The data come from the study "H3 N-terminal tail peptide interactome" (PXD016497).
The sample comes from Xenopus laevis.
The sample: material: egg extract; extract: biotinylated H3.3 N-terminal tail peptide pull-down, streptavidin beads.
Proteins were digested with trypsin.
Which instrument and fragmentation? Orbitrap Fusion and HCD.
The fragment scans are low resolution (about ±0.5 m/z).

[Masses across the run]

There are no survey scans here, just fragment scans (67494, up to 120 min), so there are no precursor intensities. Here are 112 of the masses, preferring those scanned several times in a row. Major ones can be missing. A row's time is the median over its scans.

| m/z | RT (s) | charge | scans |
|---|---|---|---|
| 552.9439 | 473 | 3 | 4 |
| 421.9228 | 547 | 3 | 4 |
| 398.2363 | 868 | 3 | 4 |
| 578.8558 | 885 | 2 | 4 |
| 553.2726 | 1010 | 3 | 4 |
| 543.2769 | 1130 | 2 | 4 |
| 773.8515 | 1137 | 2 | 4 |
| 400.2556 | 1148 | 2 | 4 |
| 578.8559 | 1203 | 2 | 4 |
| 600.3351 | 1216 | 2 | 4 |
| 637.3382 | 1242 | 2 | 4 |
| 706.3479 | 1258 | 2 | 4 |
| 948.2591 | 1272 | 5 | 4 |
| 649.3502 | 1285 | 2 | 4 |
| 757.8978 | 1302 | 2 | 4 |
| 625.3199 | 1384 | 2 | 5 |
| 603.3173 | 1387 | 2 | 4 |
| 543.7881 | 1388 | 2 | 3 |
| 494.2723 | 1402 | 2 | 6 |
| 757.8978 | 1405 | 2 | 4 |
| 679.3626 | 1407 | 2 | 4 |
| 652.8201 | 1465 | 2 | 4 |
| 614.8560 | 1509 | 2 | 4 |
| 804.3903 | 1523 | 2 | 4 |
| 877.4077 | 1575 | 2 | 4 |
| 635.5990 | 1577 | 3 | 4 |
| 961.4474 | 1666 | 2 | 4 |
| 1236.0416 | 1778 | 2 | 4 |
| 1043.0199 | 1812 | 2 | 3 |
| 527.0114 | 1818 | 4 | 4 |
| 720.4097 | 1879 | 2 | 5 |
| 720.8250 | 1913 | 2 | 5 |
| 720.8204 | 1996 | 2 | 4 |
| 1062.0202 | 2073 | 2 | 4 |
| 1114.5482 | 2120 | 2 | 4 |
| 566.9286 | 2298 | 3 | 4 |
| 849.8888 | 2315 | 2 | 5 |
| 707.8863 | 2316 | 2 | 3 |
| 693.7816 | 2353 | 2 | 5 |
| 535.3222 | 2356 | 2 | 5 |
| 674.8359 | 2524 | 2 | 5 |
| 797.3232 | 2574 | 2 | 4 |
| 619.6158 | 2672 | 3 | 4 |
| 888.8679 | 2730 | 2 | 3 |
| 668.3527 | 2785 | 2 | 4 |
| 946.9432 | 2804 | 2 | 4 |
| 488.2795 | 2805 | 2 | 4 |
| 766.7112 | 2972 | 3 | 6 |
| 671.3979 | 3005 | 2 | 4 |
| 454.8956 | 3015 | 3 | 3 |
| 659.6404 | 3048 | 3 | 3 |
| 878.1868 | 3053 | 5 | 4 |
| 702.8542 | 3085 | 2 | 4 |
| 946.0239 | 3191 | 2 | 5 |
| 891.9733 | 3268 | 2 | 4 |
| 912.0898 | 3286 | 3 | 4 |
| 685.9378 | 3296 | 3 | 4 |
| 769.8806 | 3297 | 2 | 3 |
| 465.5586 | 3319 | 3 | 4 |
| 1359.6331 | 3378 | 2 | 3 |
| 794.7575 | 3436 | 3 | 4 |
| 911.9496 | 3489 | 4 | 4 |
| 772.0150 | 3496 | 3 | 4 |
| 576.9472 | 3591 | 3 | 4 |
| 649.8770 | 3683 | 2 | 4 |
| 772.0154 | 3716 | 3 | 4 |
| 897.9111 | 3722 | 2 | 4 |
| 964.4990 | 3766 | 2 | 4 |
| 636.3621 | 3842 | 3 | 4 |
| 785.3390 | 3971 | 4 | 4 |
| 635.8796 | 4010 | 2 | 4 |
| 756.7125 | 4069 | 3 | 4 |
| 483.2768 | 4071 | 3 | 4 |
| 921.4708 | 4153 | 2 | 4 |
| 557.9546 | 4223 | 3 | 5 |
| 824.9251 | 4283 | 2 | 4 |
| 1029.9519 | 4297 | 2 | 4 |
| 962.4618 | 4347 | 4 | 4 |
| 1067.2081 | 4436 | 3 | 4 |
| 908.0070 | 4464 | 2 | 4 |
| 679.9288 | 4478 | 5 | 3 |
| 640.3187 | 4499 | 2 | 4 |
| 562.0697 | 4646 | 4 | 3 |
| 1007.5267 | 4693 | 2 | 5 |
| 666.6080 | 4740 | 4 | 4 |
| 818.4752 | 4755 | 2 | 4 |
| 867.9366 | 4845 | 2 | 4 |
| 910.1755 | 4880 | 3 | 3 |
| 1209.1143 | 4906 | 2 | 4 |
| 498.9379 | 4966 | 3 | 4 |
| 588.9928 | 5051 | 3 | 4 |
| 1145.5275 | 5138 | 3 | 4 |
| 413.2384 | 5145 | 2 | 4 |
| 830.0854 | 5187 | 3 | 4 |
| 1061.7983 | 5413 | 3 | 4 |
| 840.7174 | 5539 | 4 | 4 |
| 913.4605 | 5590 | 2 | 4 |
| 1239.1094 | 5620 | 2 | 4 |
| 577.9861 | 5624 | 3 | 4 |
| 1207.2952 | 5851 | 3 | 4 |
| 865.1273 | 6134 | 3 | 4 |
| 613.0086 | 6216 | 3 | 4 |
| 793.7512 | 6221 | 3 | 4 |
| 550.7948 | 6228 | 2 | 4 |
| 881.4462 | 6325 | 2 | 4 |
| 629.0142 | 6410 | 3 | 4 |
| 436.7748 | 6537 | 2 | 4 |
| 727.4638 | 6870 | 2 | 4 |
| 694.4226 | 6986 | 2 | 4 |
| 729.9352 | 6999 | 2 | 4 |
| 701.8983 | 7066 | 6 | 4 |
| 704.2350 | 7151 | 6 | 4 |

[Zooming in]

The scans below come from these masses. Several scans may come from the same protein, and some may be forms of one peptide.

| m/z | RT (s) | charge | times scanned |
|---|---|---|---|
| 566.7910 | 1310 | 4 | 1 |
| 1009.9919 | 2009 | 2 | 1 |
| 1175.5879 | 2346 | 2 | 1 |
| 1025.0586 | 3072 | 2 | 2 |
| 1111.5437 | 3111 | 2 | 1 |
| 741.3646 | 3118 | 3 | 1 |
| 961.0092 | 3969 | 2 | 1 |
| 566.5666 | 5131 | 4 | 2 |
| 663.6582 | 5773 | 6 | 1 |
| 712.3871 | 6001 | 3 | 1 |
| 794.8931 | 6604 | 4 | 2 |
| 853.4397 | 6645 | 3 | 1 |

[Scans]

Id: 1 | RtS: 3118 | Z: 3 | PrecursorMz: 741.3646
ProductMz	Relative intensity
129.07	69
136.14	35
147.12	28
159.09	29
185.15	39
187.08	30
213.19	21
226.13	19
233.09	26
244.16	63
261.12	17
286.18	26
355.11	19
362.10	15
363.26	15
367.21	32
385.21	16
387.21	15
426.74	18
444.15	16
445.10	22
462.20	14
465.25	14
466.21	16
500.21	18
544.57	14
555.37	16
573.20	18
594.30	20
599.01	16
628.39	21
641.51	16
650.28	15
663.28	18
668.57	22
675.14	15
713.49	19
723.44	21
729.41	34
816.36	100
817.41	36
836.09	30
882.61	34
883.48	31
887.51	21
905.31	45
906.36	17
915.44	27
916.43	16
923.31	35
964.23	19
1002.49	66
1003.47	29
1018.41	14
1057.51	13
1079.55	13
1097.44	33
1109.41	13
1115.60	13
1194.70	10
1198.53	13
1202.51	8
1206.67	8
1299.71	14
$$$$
Fragment assignments: 129.07: y(1)-H2O; 147.12: y(1); 187.08: y(3)²⁺; 226.13: y(2)-H2O; 233.09: a(2); 244.16: y(2); 261.12: b(2); 362.10: b(3); 445.10: b(4)-H2O; 500.21: y(4); 573.20: b(5)-H2O; 628.39: y(5); 641.51: y(12)-H2O²⁺; 650.28: y(12)²⁺; 729.41: y(6); 816.36: y(7); 817.41: y(7) 13C; 905.31: b(9)-H2O; 915.44: y(8); 916.43: y(8) 13C; 923.31: b(9); 1002.49: y(9); 1003.47: y(9) 13C; 1115.60: y(10); 1202.51: b(12)-H2O or y(11); 1299.71: y(12)
Top candidate: METTQGFGAPSISVSTQQQPK (prob. 0.99)
Source protein: LIM domain containing preferred translocation partner in lipoma L homeolog isoform X1 (lpp.L, A0A1L8GA84)

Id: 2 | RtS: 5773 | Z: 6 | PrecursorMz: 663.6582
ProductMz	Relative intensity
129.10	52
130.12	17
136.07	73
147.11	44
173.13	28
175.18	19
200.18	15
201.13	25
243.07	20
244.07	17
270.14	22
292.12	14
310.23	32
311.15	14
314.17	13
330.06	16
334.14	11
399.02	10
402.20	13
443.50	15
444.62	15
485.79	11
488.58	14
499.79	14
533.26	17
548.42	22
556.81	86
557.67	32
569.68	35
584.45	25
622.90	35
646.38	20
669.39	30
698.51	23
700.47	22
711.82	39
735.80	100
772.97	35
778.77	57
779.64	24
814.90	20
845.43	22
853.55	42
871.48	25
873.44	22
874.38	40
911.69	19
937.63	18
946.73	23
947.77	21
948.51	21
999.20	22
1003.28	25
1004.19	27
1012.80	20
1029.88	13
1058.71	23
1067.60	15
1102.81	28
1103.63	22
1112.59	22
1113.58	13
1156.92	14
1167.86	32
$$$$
Fragment assignments: 129.10: y(1)-H2O; 136.07: imm(Y); 147.11: y(1); 292.12: b(3); 310.23: y(2); 402.20: b(4)-H2O; 499.79: b(9)²⁺; 533.26: b(5); 556.81: b(10)²⁺; 711.82: y(17)³⁺; 735.80: y(18)³⁺; 778.77: y(19)³⁺; 853.55: y(13)²⁺ or b(8)-NH3; 874.38: y(22)³⁺; 946.73: y(15)²⁺; 1003.28: y(16)²⁺; 1102.81: y(18)²⁺; 1112.59: b(10); 1113.58: b(10) 13C
Top candidate: YGAQLSHIQNMISSLEAQLADLRSDMERQNHEYK isolated at M+1 (prob. 0.80); alternatively YGAQLSHIQNMISSLEAQLADLRSDMERQN[Deamidated]HEYK (prob. 0.05)
The extra dalton could be deamidation or an isotope peak.
Source protein: Keratin, type I cytoskeletal 19 (krt19.L, A0A8J0TRW3) (or a close relative)

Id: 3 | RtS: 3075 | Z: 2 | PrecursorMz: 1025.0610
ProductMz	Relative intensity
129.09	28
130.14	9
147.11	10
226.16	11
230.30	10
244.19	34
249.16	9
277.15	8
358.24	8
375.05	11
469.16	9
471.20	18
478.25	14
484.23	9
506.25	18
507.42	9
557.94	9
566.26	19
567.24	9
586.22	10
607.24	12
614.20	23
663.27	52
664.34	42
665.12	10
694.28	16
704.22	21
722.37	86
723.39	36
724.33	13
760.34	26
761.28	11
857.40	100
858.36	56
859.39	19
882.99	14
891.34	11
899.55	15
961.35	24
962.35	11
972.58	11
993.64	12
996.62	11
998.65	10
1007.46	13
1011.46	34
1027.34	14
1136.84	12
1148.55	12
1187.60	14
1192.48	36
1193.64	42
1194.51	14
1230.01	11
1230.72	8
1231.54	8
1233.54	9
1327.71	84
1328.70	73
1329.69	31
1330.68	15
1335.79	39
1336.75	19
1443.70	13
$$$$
Fragment assignments: 129.09: y(1)-H2O; 147.11: y(1); 244.19: y(2); 375.05: b(3)-H2O; 469.16: y(4); 478.25: a(4); 506.25: b(4); 566.26: y(5); 567.24: y(5) 13C; 607.24: b(5); 663.27: y(6); 694.28: a(6); 704.22: b(6)-H2O; 722.37: b(6); 723.39: b(6) 13C; 760.34: y(7); 761.28: y(7) 13C; 857.40: y(8); 858.36: y(8) 13C; 1192.48: b(10); 1230.72: y(11); 1327.71: y(12); 1328.70: y(12) 13C
Top candidate: KTYITDPPYIPPPPPQPK (prob. 0.99)
Source protein: LIM domain containing preferred translocation partner in lipoma L homeolog isoform X1 (lpp.L, A0A1L8GA84)

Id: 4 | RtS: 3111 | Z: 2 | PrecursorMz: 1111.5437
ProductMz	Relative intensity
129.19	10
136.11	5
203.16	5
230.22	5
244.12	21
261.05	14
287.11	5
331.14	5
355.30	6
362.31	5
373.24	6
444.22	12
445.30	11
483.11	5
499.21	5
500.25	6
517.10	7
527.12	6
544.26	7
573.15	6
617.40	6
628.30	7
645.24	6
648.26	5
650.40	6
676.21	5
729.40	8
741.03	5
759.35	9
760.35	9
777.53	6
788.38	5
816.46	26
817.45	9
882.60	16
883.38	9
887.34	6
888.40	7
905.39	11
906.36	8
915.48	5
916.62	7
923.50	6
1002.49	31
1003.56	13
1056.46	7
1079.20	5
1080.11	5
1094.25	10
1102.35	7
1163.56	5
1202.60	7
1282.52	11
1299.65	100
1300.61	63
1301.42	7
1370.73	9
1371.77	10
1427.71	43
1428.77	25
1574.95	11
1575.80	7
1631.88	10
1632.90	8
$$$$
Same neutral mass as scan 1, at another charge and at about the same time. Shared peaks include that scan's y(4), y(5), y(6), y(7), y(8), y(9), y(12) and y(12)²⁺.
Fragment assignments: 129.19: y(1)-H2O; 244.12: y(2); 261.05: b(2); 355.30: y(3)-NH3; 500.25: y(4); 573.15: b(5)-H2O; 628.30: y(5); 648.26: b(6); 650.40: y(12)²⁺; 729.40: y(6); 816.46: y(7); 817.45: y(7) 13C; 905.39: b(9)-H2O; 915.48: y(8); 923.50: b(9); 1002.49: y(9); 1003.56: y(9) 13C; 1299.65: y(12); 1300.61: y(12) 13C; 1370.73: y(13); 1427.71: y(14); 1428.77: y(14) 13C; 1574.95: y(15); 1575.80: y(15) 13C; 1631.88: y(16); 1632.90: y(16) 13C
Top candidate: METTQGFGAPSISVSTQQQPK (prob. 0.99)
Source protein: LIM domain containing preferred translocation partner in lipoma L homeolog isoform X1 (lpp.L, A0A1L8GA84)

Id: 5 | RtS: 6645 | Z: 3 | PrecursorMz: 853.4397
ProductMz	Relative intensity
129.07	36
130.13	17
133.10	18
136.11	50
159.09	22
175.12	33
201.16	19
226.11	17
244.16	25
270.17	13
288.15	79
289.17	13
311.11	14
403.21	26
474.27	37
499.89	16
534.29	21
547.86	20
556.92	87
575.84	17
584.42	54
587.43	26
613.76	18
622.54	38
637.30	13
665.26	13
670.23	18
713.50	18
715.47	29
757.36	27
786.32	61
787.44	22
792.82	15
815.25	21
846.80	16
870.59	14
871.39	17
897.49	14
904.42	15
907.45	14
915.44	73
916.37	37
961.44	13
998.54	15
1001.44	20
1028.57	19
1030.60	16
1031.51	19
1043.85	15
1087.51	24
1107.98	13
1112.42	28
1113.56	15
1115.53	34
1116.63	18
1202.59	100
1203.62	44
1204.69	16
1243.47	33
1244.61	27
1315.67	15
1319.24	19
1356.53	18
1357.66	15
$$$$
Fragment assignments: 136.11: imm(Y); 175.12: y(1); 270.17: y(2)-H2O; 288.15: y(2); 403.21: y(3); 474.27: y(4); 499.89: b(9)²⁺; 556.92: b(10)²⁺; 587.43: y(5); 613.76: b(11)-NH3²⁺ or b(11)-H2O²⁺; 622.54: b(11)²⁺; 713.50: b(13)-H2O²⁺; 715.47: y(6); 757.36: b(7); 786.32: y(7); 787.44: y(7) 13C; 897.49: y(8)-H2O; 915.44: y(8); 916.37: y(8) 13C; 998.54: b(9); 1028.57: y(9); 1112.42: b(10); 1113.56: b(10) 13C; 1115.53: y(10); 1116.63: y(10) 13C; 1202.59: y(11); 1203.62: y(11) 13C; 1243.47: b(11); 1244.61: b(11) 13C; 1315.67: y(12); 1356.53: b(12); 1357.66: b(12) 13C
Top candidate: YGAQLSHIQNMISSLEAQLADLR (prob. 0.99)
Source protein: Keratin, type I cytoskeletal 19 (krt19.L, A0A8J0TRW3) (or a close relative)

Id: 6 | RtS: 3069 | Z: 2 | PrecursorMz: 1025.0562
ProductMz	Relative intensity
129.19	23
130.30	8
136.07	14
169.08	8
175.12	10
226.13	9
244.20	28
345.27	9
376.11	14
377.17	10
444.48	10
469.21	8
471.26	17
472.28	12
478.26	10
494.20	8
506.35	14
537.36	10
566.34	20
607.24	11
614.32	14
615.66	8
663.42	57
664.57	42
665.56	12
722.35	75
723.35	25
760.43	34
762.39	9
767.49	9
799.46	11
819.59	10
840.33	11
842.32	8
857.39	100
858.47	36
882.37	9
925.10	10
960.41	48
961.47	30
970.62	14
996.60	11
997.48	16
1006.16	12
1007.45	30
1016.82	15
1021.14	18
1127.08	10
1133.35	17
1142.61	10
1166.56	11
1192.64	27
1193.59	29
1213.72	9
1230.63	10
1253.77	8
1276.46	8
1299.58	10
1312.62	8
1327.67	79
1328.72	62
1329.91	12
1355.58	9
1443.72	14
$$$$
The same precursor as scan 3 and at about the same time. The peaks in common include that scan's y(2), y(4), y(5), y(6), y(7), y(8), y(11) and y(12).
Fragment assignments: 129.19: y(1)-H2O; 136.07: imm(Y); 226.13: y(2)-H2O; 244.20: y(2); 376.11: b(3)-NH3; 469.21: y(4); 478.26: a(4); 506.35: b(4); 566.34: y(5); 607.24: b(5); 663.42: y(6); 722.35: b(6); 723.35: b(6) 13C; 760.43: y(7); 857.39: y(8); 858.47: y(8) 13C; 970.62: y(9); 1192.64: b(10); 1213.72: y(11)-NH3; 1230.63: y(11); 1327.67: y(12); 1328.72: y(12) 13C
Top candidate: KTYITDPPYIPPPPPQPK (prob. 0.99)
Source protein: LIM domain containing preferred translocation partner in lipoma L homeolog isoform X1 (lpp.L, A0A1L8GA84)

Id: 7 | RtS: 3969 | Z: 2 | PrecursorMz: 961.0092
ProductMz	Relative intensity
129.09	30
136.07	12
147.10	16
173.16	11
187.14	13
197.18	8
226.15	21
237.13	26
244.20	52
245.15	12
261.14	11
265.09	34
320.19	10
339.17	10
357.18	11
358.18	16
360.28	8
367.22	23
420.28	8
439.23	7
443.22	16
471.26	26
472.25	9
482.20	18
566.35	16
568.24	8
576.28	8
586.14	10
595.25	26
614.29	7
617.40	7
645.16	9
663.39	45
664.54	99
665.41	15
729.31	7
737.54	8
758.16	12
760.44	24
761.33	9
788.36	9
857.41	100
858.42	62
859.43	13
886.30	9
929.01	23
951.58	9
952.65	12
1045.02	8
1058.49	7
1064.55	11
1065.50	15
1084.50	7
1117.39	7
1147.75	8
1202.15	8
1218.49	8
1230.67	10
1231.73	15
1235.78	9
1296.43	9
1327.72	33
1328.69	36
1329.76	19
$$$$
Compared with scan 6, this peptide measures about 128.09 Da lighter. Recurring here: scan 6's y(2), y(5), y(6), y(7), y(8), y(11) and y(12). Shifted by that mass: scan 6's b(10) to 1064.55 (b(9) here).
Fragment assignments: 129.09: y(1)-H2O; 136.07: imm(Y); 147.10: y(1); 226.15: y(2)-H2O; 237.13: a(2); 244.20: y(2); 265.09: b(2); 360.28: b(3)-H2O; 566.35: y(5); 576.28: b(5)-H2O; 663.39: y(6); 664.54: y(12)²⁺; 760.44: y(7); 761.33: y(7) 13C; 788.36: b(7); 857.41: y(8); 858.42: y(8) 13C; 951.58: b(8); 1064.55: b(9); 1230.67: y(11); 1327.72: y(12)
Top candidate: TYITDPPYIPPPPPQPK (prob. 0.99)
Source protein: LIM domain containing preferred translocation partner in lipoma L homeolog isoform X1 (lpp.L, A0A1L8GA84)

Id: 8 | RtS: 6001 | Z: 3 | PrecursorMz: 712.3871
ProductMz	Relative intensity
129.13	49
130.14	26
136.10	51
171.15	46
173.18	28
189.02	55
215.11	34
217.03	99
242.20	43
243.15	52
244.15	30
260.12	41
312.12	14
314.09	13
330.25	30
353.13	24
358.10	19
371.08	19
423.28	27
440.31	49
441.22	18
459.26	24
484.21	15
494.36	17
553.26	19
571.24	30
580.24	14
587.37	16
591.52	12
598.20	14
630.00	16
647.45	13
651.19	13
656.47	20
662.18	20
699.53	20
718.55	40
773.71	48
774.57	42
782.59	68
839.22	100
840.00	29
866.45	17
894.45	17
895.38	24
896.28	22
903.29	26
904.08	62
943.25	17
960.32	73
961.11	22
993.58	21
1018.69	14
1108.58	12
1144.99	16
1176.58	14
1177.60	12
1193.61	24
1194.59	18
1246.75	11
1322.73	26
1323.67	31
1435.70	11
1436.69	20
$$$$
Fragment assignments: 129.13: y(1)-H2O; 136.10: imm(Y); 189.02: a(2); 217.03: b(2); 242.20: y(2)-H2O; 260.12: y(2); 312.12: b(3)-H2O; 330.25: b(3); 423.28: y(3); 459.26: b(4); 494.36: y(4); 662.18: y(11)²⁺; 718.55: y(12)²⁺; 782.59: y(13)²⁺; 839.22: y(14)²⁺; 894.45: y(15)-H2O²⁺; 960.32: y(16)²⁺; 993.58: y(8); 1193.61: y(10); 1194.59: y(10) 13C; 1322.73: y(11); 1435.70: y(12)
Top candidate: TDLELQIESLKEELAYLK (prob. 0.99)
Source protein: Keratin, type I cytoskeletal 19 (krt19.L, A0A8J0TRW3) (or a close relative)

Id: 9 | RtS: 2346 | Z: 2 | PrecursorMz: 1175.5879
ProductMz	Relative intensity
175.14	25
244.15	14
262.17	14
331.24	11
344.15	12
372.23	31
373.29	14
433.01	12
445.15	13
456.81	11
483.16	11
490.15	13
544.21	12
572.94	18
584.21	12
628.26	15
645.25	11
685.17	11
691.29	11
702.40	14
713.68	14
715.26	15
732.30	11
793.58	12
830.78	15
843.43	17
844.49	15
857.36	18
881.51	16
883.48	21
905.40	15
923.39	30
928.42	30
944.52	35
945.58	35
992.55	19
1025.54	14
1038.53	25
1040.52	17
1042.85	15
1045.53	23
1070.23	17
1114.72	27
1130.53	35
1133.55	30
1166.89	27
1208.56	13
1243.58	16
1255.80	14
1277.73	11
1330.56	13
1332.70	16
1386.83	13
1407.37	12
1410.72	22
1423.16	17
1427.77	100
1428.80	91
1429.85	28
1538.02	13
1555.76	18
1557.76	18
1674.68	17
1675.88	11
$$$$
Against scan 4, this peptide measures about 128.09 Da heavier. Shared peaks include that scan's b(9). Moved by the same mass: scan 4's y(2) to 372.23 (y(3) here), y(4) to 628.26 (y(5) here), y(6) to 857.36 (y(7) here), y(7) to 944.52 (y(8) here), y(9) to 1130.53 (y(10) here).
Fragment assignments: 344.15: b(3)-H2O; 372.23: y(3); 445.15: b(4)-H2O; 628.26: y(5); 857.36: y(7); 905.40: b(9)-H2O; 923.39: b(9); 944.52: y(8); 1025.54: y(9)-H2O; 1045.53: y(20)²⁺; 1130.53: y(10); 1166.89: prec-H2O²⁺; 1243.58: y(11); 1330.56: y(12); 1410.72: y(13)-NH3; 1427.77: y(13); 1428.80: y(13) 13C; 1555.76: y(15)
Top candidate: METTQGFGAPSISVSTQQQPKK (prob. 0.90)
Source protein: LIM domain containing preferred translocation partner in lipoma L homeolog isoform X1 (lpp.L, A0A1L8GA84)

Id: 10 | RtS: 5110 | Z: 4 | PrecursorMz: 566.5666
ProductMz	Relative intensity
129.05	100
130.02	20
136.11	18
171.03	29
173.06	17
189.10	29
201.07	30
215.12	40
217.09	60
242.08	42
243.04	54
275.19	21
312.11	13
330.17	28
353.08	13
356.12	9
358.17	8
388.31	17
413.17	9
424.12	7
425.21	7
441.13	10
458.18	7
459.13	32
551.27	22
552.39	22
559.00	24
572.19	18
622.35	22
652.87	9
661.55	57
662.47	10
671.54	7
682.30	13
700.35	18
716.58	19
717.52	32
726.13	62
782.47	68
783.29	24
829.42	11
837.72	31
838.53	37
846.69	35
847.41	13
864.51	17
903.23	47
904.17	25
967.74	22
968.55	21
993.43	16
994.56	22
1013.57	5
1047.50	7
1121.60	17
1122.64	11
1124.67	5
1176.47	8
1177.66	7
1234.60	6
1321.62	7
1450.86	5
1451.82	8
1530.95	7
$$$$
Relative to scan 8, the neutral mass is about 128.10 Da heavier. Shared peaks include that scan's b(2), b(3) and b(4). Shifted by that mass: that scan's y(2) to 388.31 (y(3) here), y(3) to 551.27 (y(4) here), y(4) to 622.35 (y(5) here), y(8) to 1121.60 (y(9) here), y(10) to 1321.62 (y(11) here).
Fragment assignments: 129.05: y(1)-H2O; 136.11: imm(Y); 189.10: a(2); 217.09: b(2); 275.19: y(2); 312.11: b(3)-H2O; 330.17: b(3); 388.31: y(3); 441.13: b(4)-H2O; 459.13: b(4); 551.27: y(4); 552.39: y(9)-H2O²⁺; 572.19: b(5); 622.35: y(5); 652.87: y(11)-NH3²⁺ or y(11)-H2O²⁺; 661.55: y(11)²⁺; 682.30: b(6)-H2O; 700.35: b(6) or b(12)²⁺; 726.13: y(12)²⁺; 782.47: y(13)²⁺; 846.69: y(14)²⁺; 847.41: y(7)-NH3; 864.51: y(7); 903.23: y(15)²⁺; 967.74: y(16)²⁺; 993.43: y(8); 1121.60: y(9); 1122.64: y(9) 13C; 1124.67: b(10)-H2O; 1234.60: y(10); 1321.62: y(11); 1450.86: y(12)
Top candidate: TDLELQIESLKEELAYLKK (prob. 0.99)
Source protein: Keratin, type I cytoskeletal 19 (krt19.L, A0A8J0TRW3) (or a close relative)

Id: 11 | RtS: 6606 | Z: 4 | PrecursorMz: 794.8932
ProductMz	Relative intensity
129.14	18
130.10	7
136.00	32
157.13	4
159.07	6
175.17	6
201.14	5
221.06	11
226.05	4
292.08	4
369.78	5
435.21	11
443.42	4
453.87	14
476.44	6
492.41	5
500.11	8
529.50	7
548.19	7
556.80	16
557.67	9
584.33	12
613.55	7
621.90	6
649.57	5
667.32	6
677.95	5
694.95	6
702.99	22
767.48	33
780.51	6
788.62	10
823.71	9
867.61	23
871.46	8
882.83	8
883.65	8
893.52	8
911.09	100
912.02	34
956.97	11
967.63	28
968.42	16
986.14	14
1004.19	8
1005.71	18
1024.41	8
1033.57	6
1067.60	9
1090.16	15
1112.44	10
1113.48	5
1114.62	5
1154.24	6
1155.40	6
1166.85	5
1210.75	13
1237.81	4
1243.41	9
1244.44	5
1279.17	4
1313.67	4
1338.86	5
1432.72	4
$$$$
Relative to scan 5, this peptide measures about 618.25 Da heavier. The peaks in common include that scan's b(9)²⁺, b(10), b(10)²⁺, b(11) and y(1).
Fragment assignments: 136.00: imm(Y); 157.13: y(1)-H2O; 175.17: y(1); 221.06: b(2); 292.08: b(3); 435.21: y(3); 453.87: y(7)²⁺; 500.11: b(9)²⁺; 556.80: b(10)²⁺; 667.32: y(11)²⁺; 702.99: y(12)²⁺; 767.48: y(13)²⁺; 823.71: y(14)²⁺; 867.61: y(15)²⁺; 911.09: y(16)²⁺; 967.63: y(17)²⁺; 986.14: y(26)³⁺ or b(18)²⁺; 1090.16: y(19)²⁺; 1112.44: b(10); 1113.48: b(10) 13C; 1154.24: y(20)²⁺; 1210.75: y(21)²⁺; 1243.41: b(11); 1244.44: b(11) 13C; 1279.17: y(22)²⁺
Top candidate: YGAQLSHIQNMISSLEAQLADLRSDMER (prob. 0.99)
Source protein: Keratin, type I cytoskeletal 19 (krt19.L, A0A8J0TRW3) (or a close relative)

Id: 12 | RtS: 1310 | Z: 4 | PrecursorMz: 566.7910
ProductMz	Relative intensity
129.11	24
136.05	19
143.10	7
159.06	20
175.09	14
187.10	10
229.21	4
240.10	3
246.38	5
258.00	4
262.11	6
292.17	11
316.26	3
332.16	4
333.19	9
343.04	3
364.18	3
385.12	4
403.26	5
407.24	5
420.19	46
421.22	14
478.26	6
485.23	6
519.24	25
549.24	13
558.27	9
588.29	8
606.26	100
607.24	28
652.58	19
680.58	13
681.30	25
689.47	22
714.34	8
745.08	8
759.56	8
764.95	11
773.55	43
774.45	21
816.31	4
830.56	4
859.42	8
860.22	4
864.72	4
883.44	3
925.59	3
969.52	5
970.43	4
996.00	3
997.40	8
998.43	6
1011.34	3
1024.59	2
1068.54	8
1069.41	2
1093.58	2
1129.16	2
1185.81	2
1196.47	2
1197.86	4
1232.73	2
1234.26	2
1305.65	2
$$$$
Fragment assignments: 136.05: imm(Y); 159.06: a(2); 175.09: y(1); 187.10: b(2); 332.16: b(3)-H2O; 333.19: y(3); 403.26: y(4)-NH3; 420.19: y(4); 421.22: y(4) 13C; 478.26: b(4); 485.23: b(9)²⁺; 519.24: y(5); 549.24: b(5); 588.29: y(6)-H2O; 606.26: y(6); 607.24: y(6) 13C; 652.58: b(13)²⁺; 681.30: b(14)²⁺; 745.08: b(15)²⁺; 773.55: b(16)²⁺; 969.52: b(9); 970.43: b(9) 13C
Top candidate: VSYKAPSVHGGYGGQGISVSSAR (prob. 0.99)
Source protein: Keratin, type I cytoskeletal 19 (krt19.L, A0A8J0TRW3) (or a close relative)

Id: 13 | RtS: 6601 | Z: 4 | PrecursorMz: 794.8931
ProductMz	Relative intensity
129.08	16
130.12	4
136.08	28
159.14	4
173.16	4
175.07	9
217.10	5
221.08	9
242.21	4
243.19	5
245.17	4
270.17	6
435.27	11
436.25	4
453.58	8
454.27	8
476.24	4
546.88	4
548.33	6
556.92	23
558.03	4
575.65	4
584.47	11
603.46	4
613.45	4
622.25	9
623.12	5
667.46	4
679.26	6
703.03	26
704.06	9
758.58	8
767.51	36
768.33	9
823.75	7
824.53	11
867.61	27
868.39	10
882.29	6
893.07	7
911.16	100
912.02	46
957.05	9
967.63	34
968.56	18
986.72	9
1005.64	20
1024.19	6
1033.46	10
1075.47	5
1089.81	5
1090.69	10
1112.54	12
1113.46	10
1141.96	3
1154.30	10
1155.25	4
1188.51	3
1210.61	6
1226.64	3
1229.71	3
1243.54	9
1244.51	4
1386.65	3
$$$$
Same precursor as scan 11 and at about the same time. The peaks in common include that scan's y(12)²⁺, y(13)²⁺, y(14)²⁺, y(15)²⁺, y(16)²⁺, y(17)²⁺, y(20)²⁺ and y(21)²⁺.
Fragment assignments: 136.08: imm(Y); 175.07: y(1); 221.08: b(2); 435.27: y(3); 436.25: y(3) 13C; 546.88: y(9)²⁺; 556.92: b(10)²⁺; 622.25: b(11)²⁺; 667.46: y(11)²⁺; 703.03: y(12)²⁺; 767.51: y(13)²⁺; 823.75: y(14)²⁺; 867.61: y(15)²⁺; 911.16: y(16)²⁺; 967.63: y(17)²⁺; 986.72: b(18)²⁺; 1033.46: y(18)²⁺; 1075.47: y(9)-NH3; 1112.54: b(10); 1113.46: b(10) 13C; 1154.30: y(20)²⁺; 1188.51: y(10)-NH3; 1210.61: y(21)²⁺; 1226.64: b(11)-NH3; 1243.54: b(11); 1244.51: b(11) 13C; 1386.65: y(12)-H2O
Top candidate: YGAQLSHIQNMISSLEAQLADLRSDMER (prob. 0.99)
Source protein: Keratin, type I cytoskeletal 19 (krt19.L, A0A8J0TRW3) (or a close relative)

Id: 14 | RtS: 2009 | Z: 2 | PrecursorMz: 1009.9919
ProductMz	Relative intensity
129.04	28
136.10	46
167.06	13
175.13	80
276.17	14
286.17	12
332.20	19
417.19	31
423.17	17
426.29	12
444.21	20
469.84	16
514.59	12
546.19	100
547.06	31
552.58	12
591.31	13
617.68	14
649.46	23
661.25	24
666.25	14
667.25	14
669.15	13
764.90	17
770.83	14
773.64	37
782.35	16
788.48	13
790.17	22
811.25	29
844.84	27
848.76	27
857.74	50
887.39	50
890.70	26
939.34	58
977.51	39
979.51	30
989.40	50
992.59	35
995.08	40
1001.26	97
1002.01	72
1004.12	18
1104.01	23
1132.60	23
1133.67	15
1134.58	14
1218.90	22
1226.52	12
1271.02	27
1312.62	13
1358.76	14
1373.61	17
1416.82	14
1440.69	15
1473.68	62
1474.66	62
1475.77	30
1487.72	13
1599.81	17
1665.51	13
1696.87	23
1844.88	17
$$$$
Fragment assignments: 136.10: imm(Y); 175.13: y(1); 286.17: y(2)-H2O; 417.19: y(3); 546.19: y(4); 547.06: y(4) 13C; 661.25: y(5); 773.64: y(13)²⁺; 857.74: y(15)²⁺; 887.39: y(7); 939.34: y(16)²⁺; 1001.26: prec-H2O²⁺; 1132.60: b(11); 1133.67: b(11) 13C; 1226.52: y(10)-NH3; 1312.62: y(11)-H2O; 1358.76: b(13); 1473.68: b(14); 1474.66: b(14) 13C; 1599.81: y(14)-NH3; 1696.87: y(15)-NH3; 1844.88: b(17)
Top candidate: AAYPAQSSSLRPEDELER (prob. 0.99)
Source protein: LIM domain containing preferred translocation partner in lipoma L homeolog isoform X1 (lpp.L, A0A1L8GA84)

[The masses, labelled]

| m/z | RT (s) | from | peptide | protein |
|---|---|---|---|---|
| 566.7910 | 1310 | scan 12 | VSYKAPSVHGGYGGQGISVSSAR | krt19.L (or a close relative) |
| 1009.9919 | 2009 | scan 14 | AAYPAQSSSLRPEDELER | lpp.L |
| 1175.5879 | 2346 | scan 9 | METTQGFGAPSISVSTQQQPKK | lpp.L |
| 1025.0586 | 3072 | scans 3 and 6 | KTYITDPPYIPPPPPQPK | lpp.L |
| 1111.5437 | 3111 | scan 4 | METTQGFGAPSISVSTQQQPK | lpp.L |
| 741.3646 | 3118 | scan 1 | METTQGFGAPSISVSTQQQPK | lpp.L |
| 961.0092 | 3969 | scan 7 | TYITDPPYIPPPPPQPK | lpp.L |
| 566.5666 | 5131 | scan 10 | TDLELQIESLKEELAYLKK | krt19.L (or a close relative) |
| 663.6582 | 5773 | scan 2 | YGAQLSHIQNMISSLEAQLADLRSDMERQNHEYK isolated at M+1 (uncertain) | krt19.L (or a close relative) |
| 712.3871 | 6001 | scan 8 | TDLELQIESLKEELAYLK | krt19.L (or a close relative) |
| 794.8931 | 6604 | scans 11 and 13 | YGAQLSHIQNMISSLEAQLADLRSDMER | krt19.L (or a close relative) |
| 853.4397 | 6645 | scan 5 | YGAQLSHIQNMISSLEAQLADLR | krt19.L (or a close relative) |

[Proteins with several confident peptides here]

- Scans 1, 3, 4, 6, 7, 9 and 14: 5 peptides of LIM domain containing preferred translocation partner in lipoma L homeolog isoform X1 (lpp.L, A0A1L8GA84). These scans cover residues 23-44 and 376-411 of its 628 residues.
- Scans 2, 5, 8, 10, 11, 12 and 13: 6 peptides of Keratin, type I cytoskeletal 19 (krt19.L, A0A8J0TRW3). These scans cover residues 27-49, 222-240 and 355-388 of its 426 residues.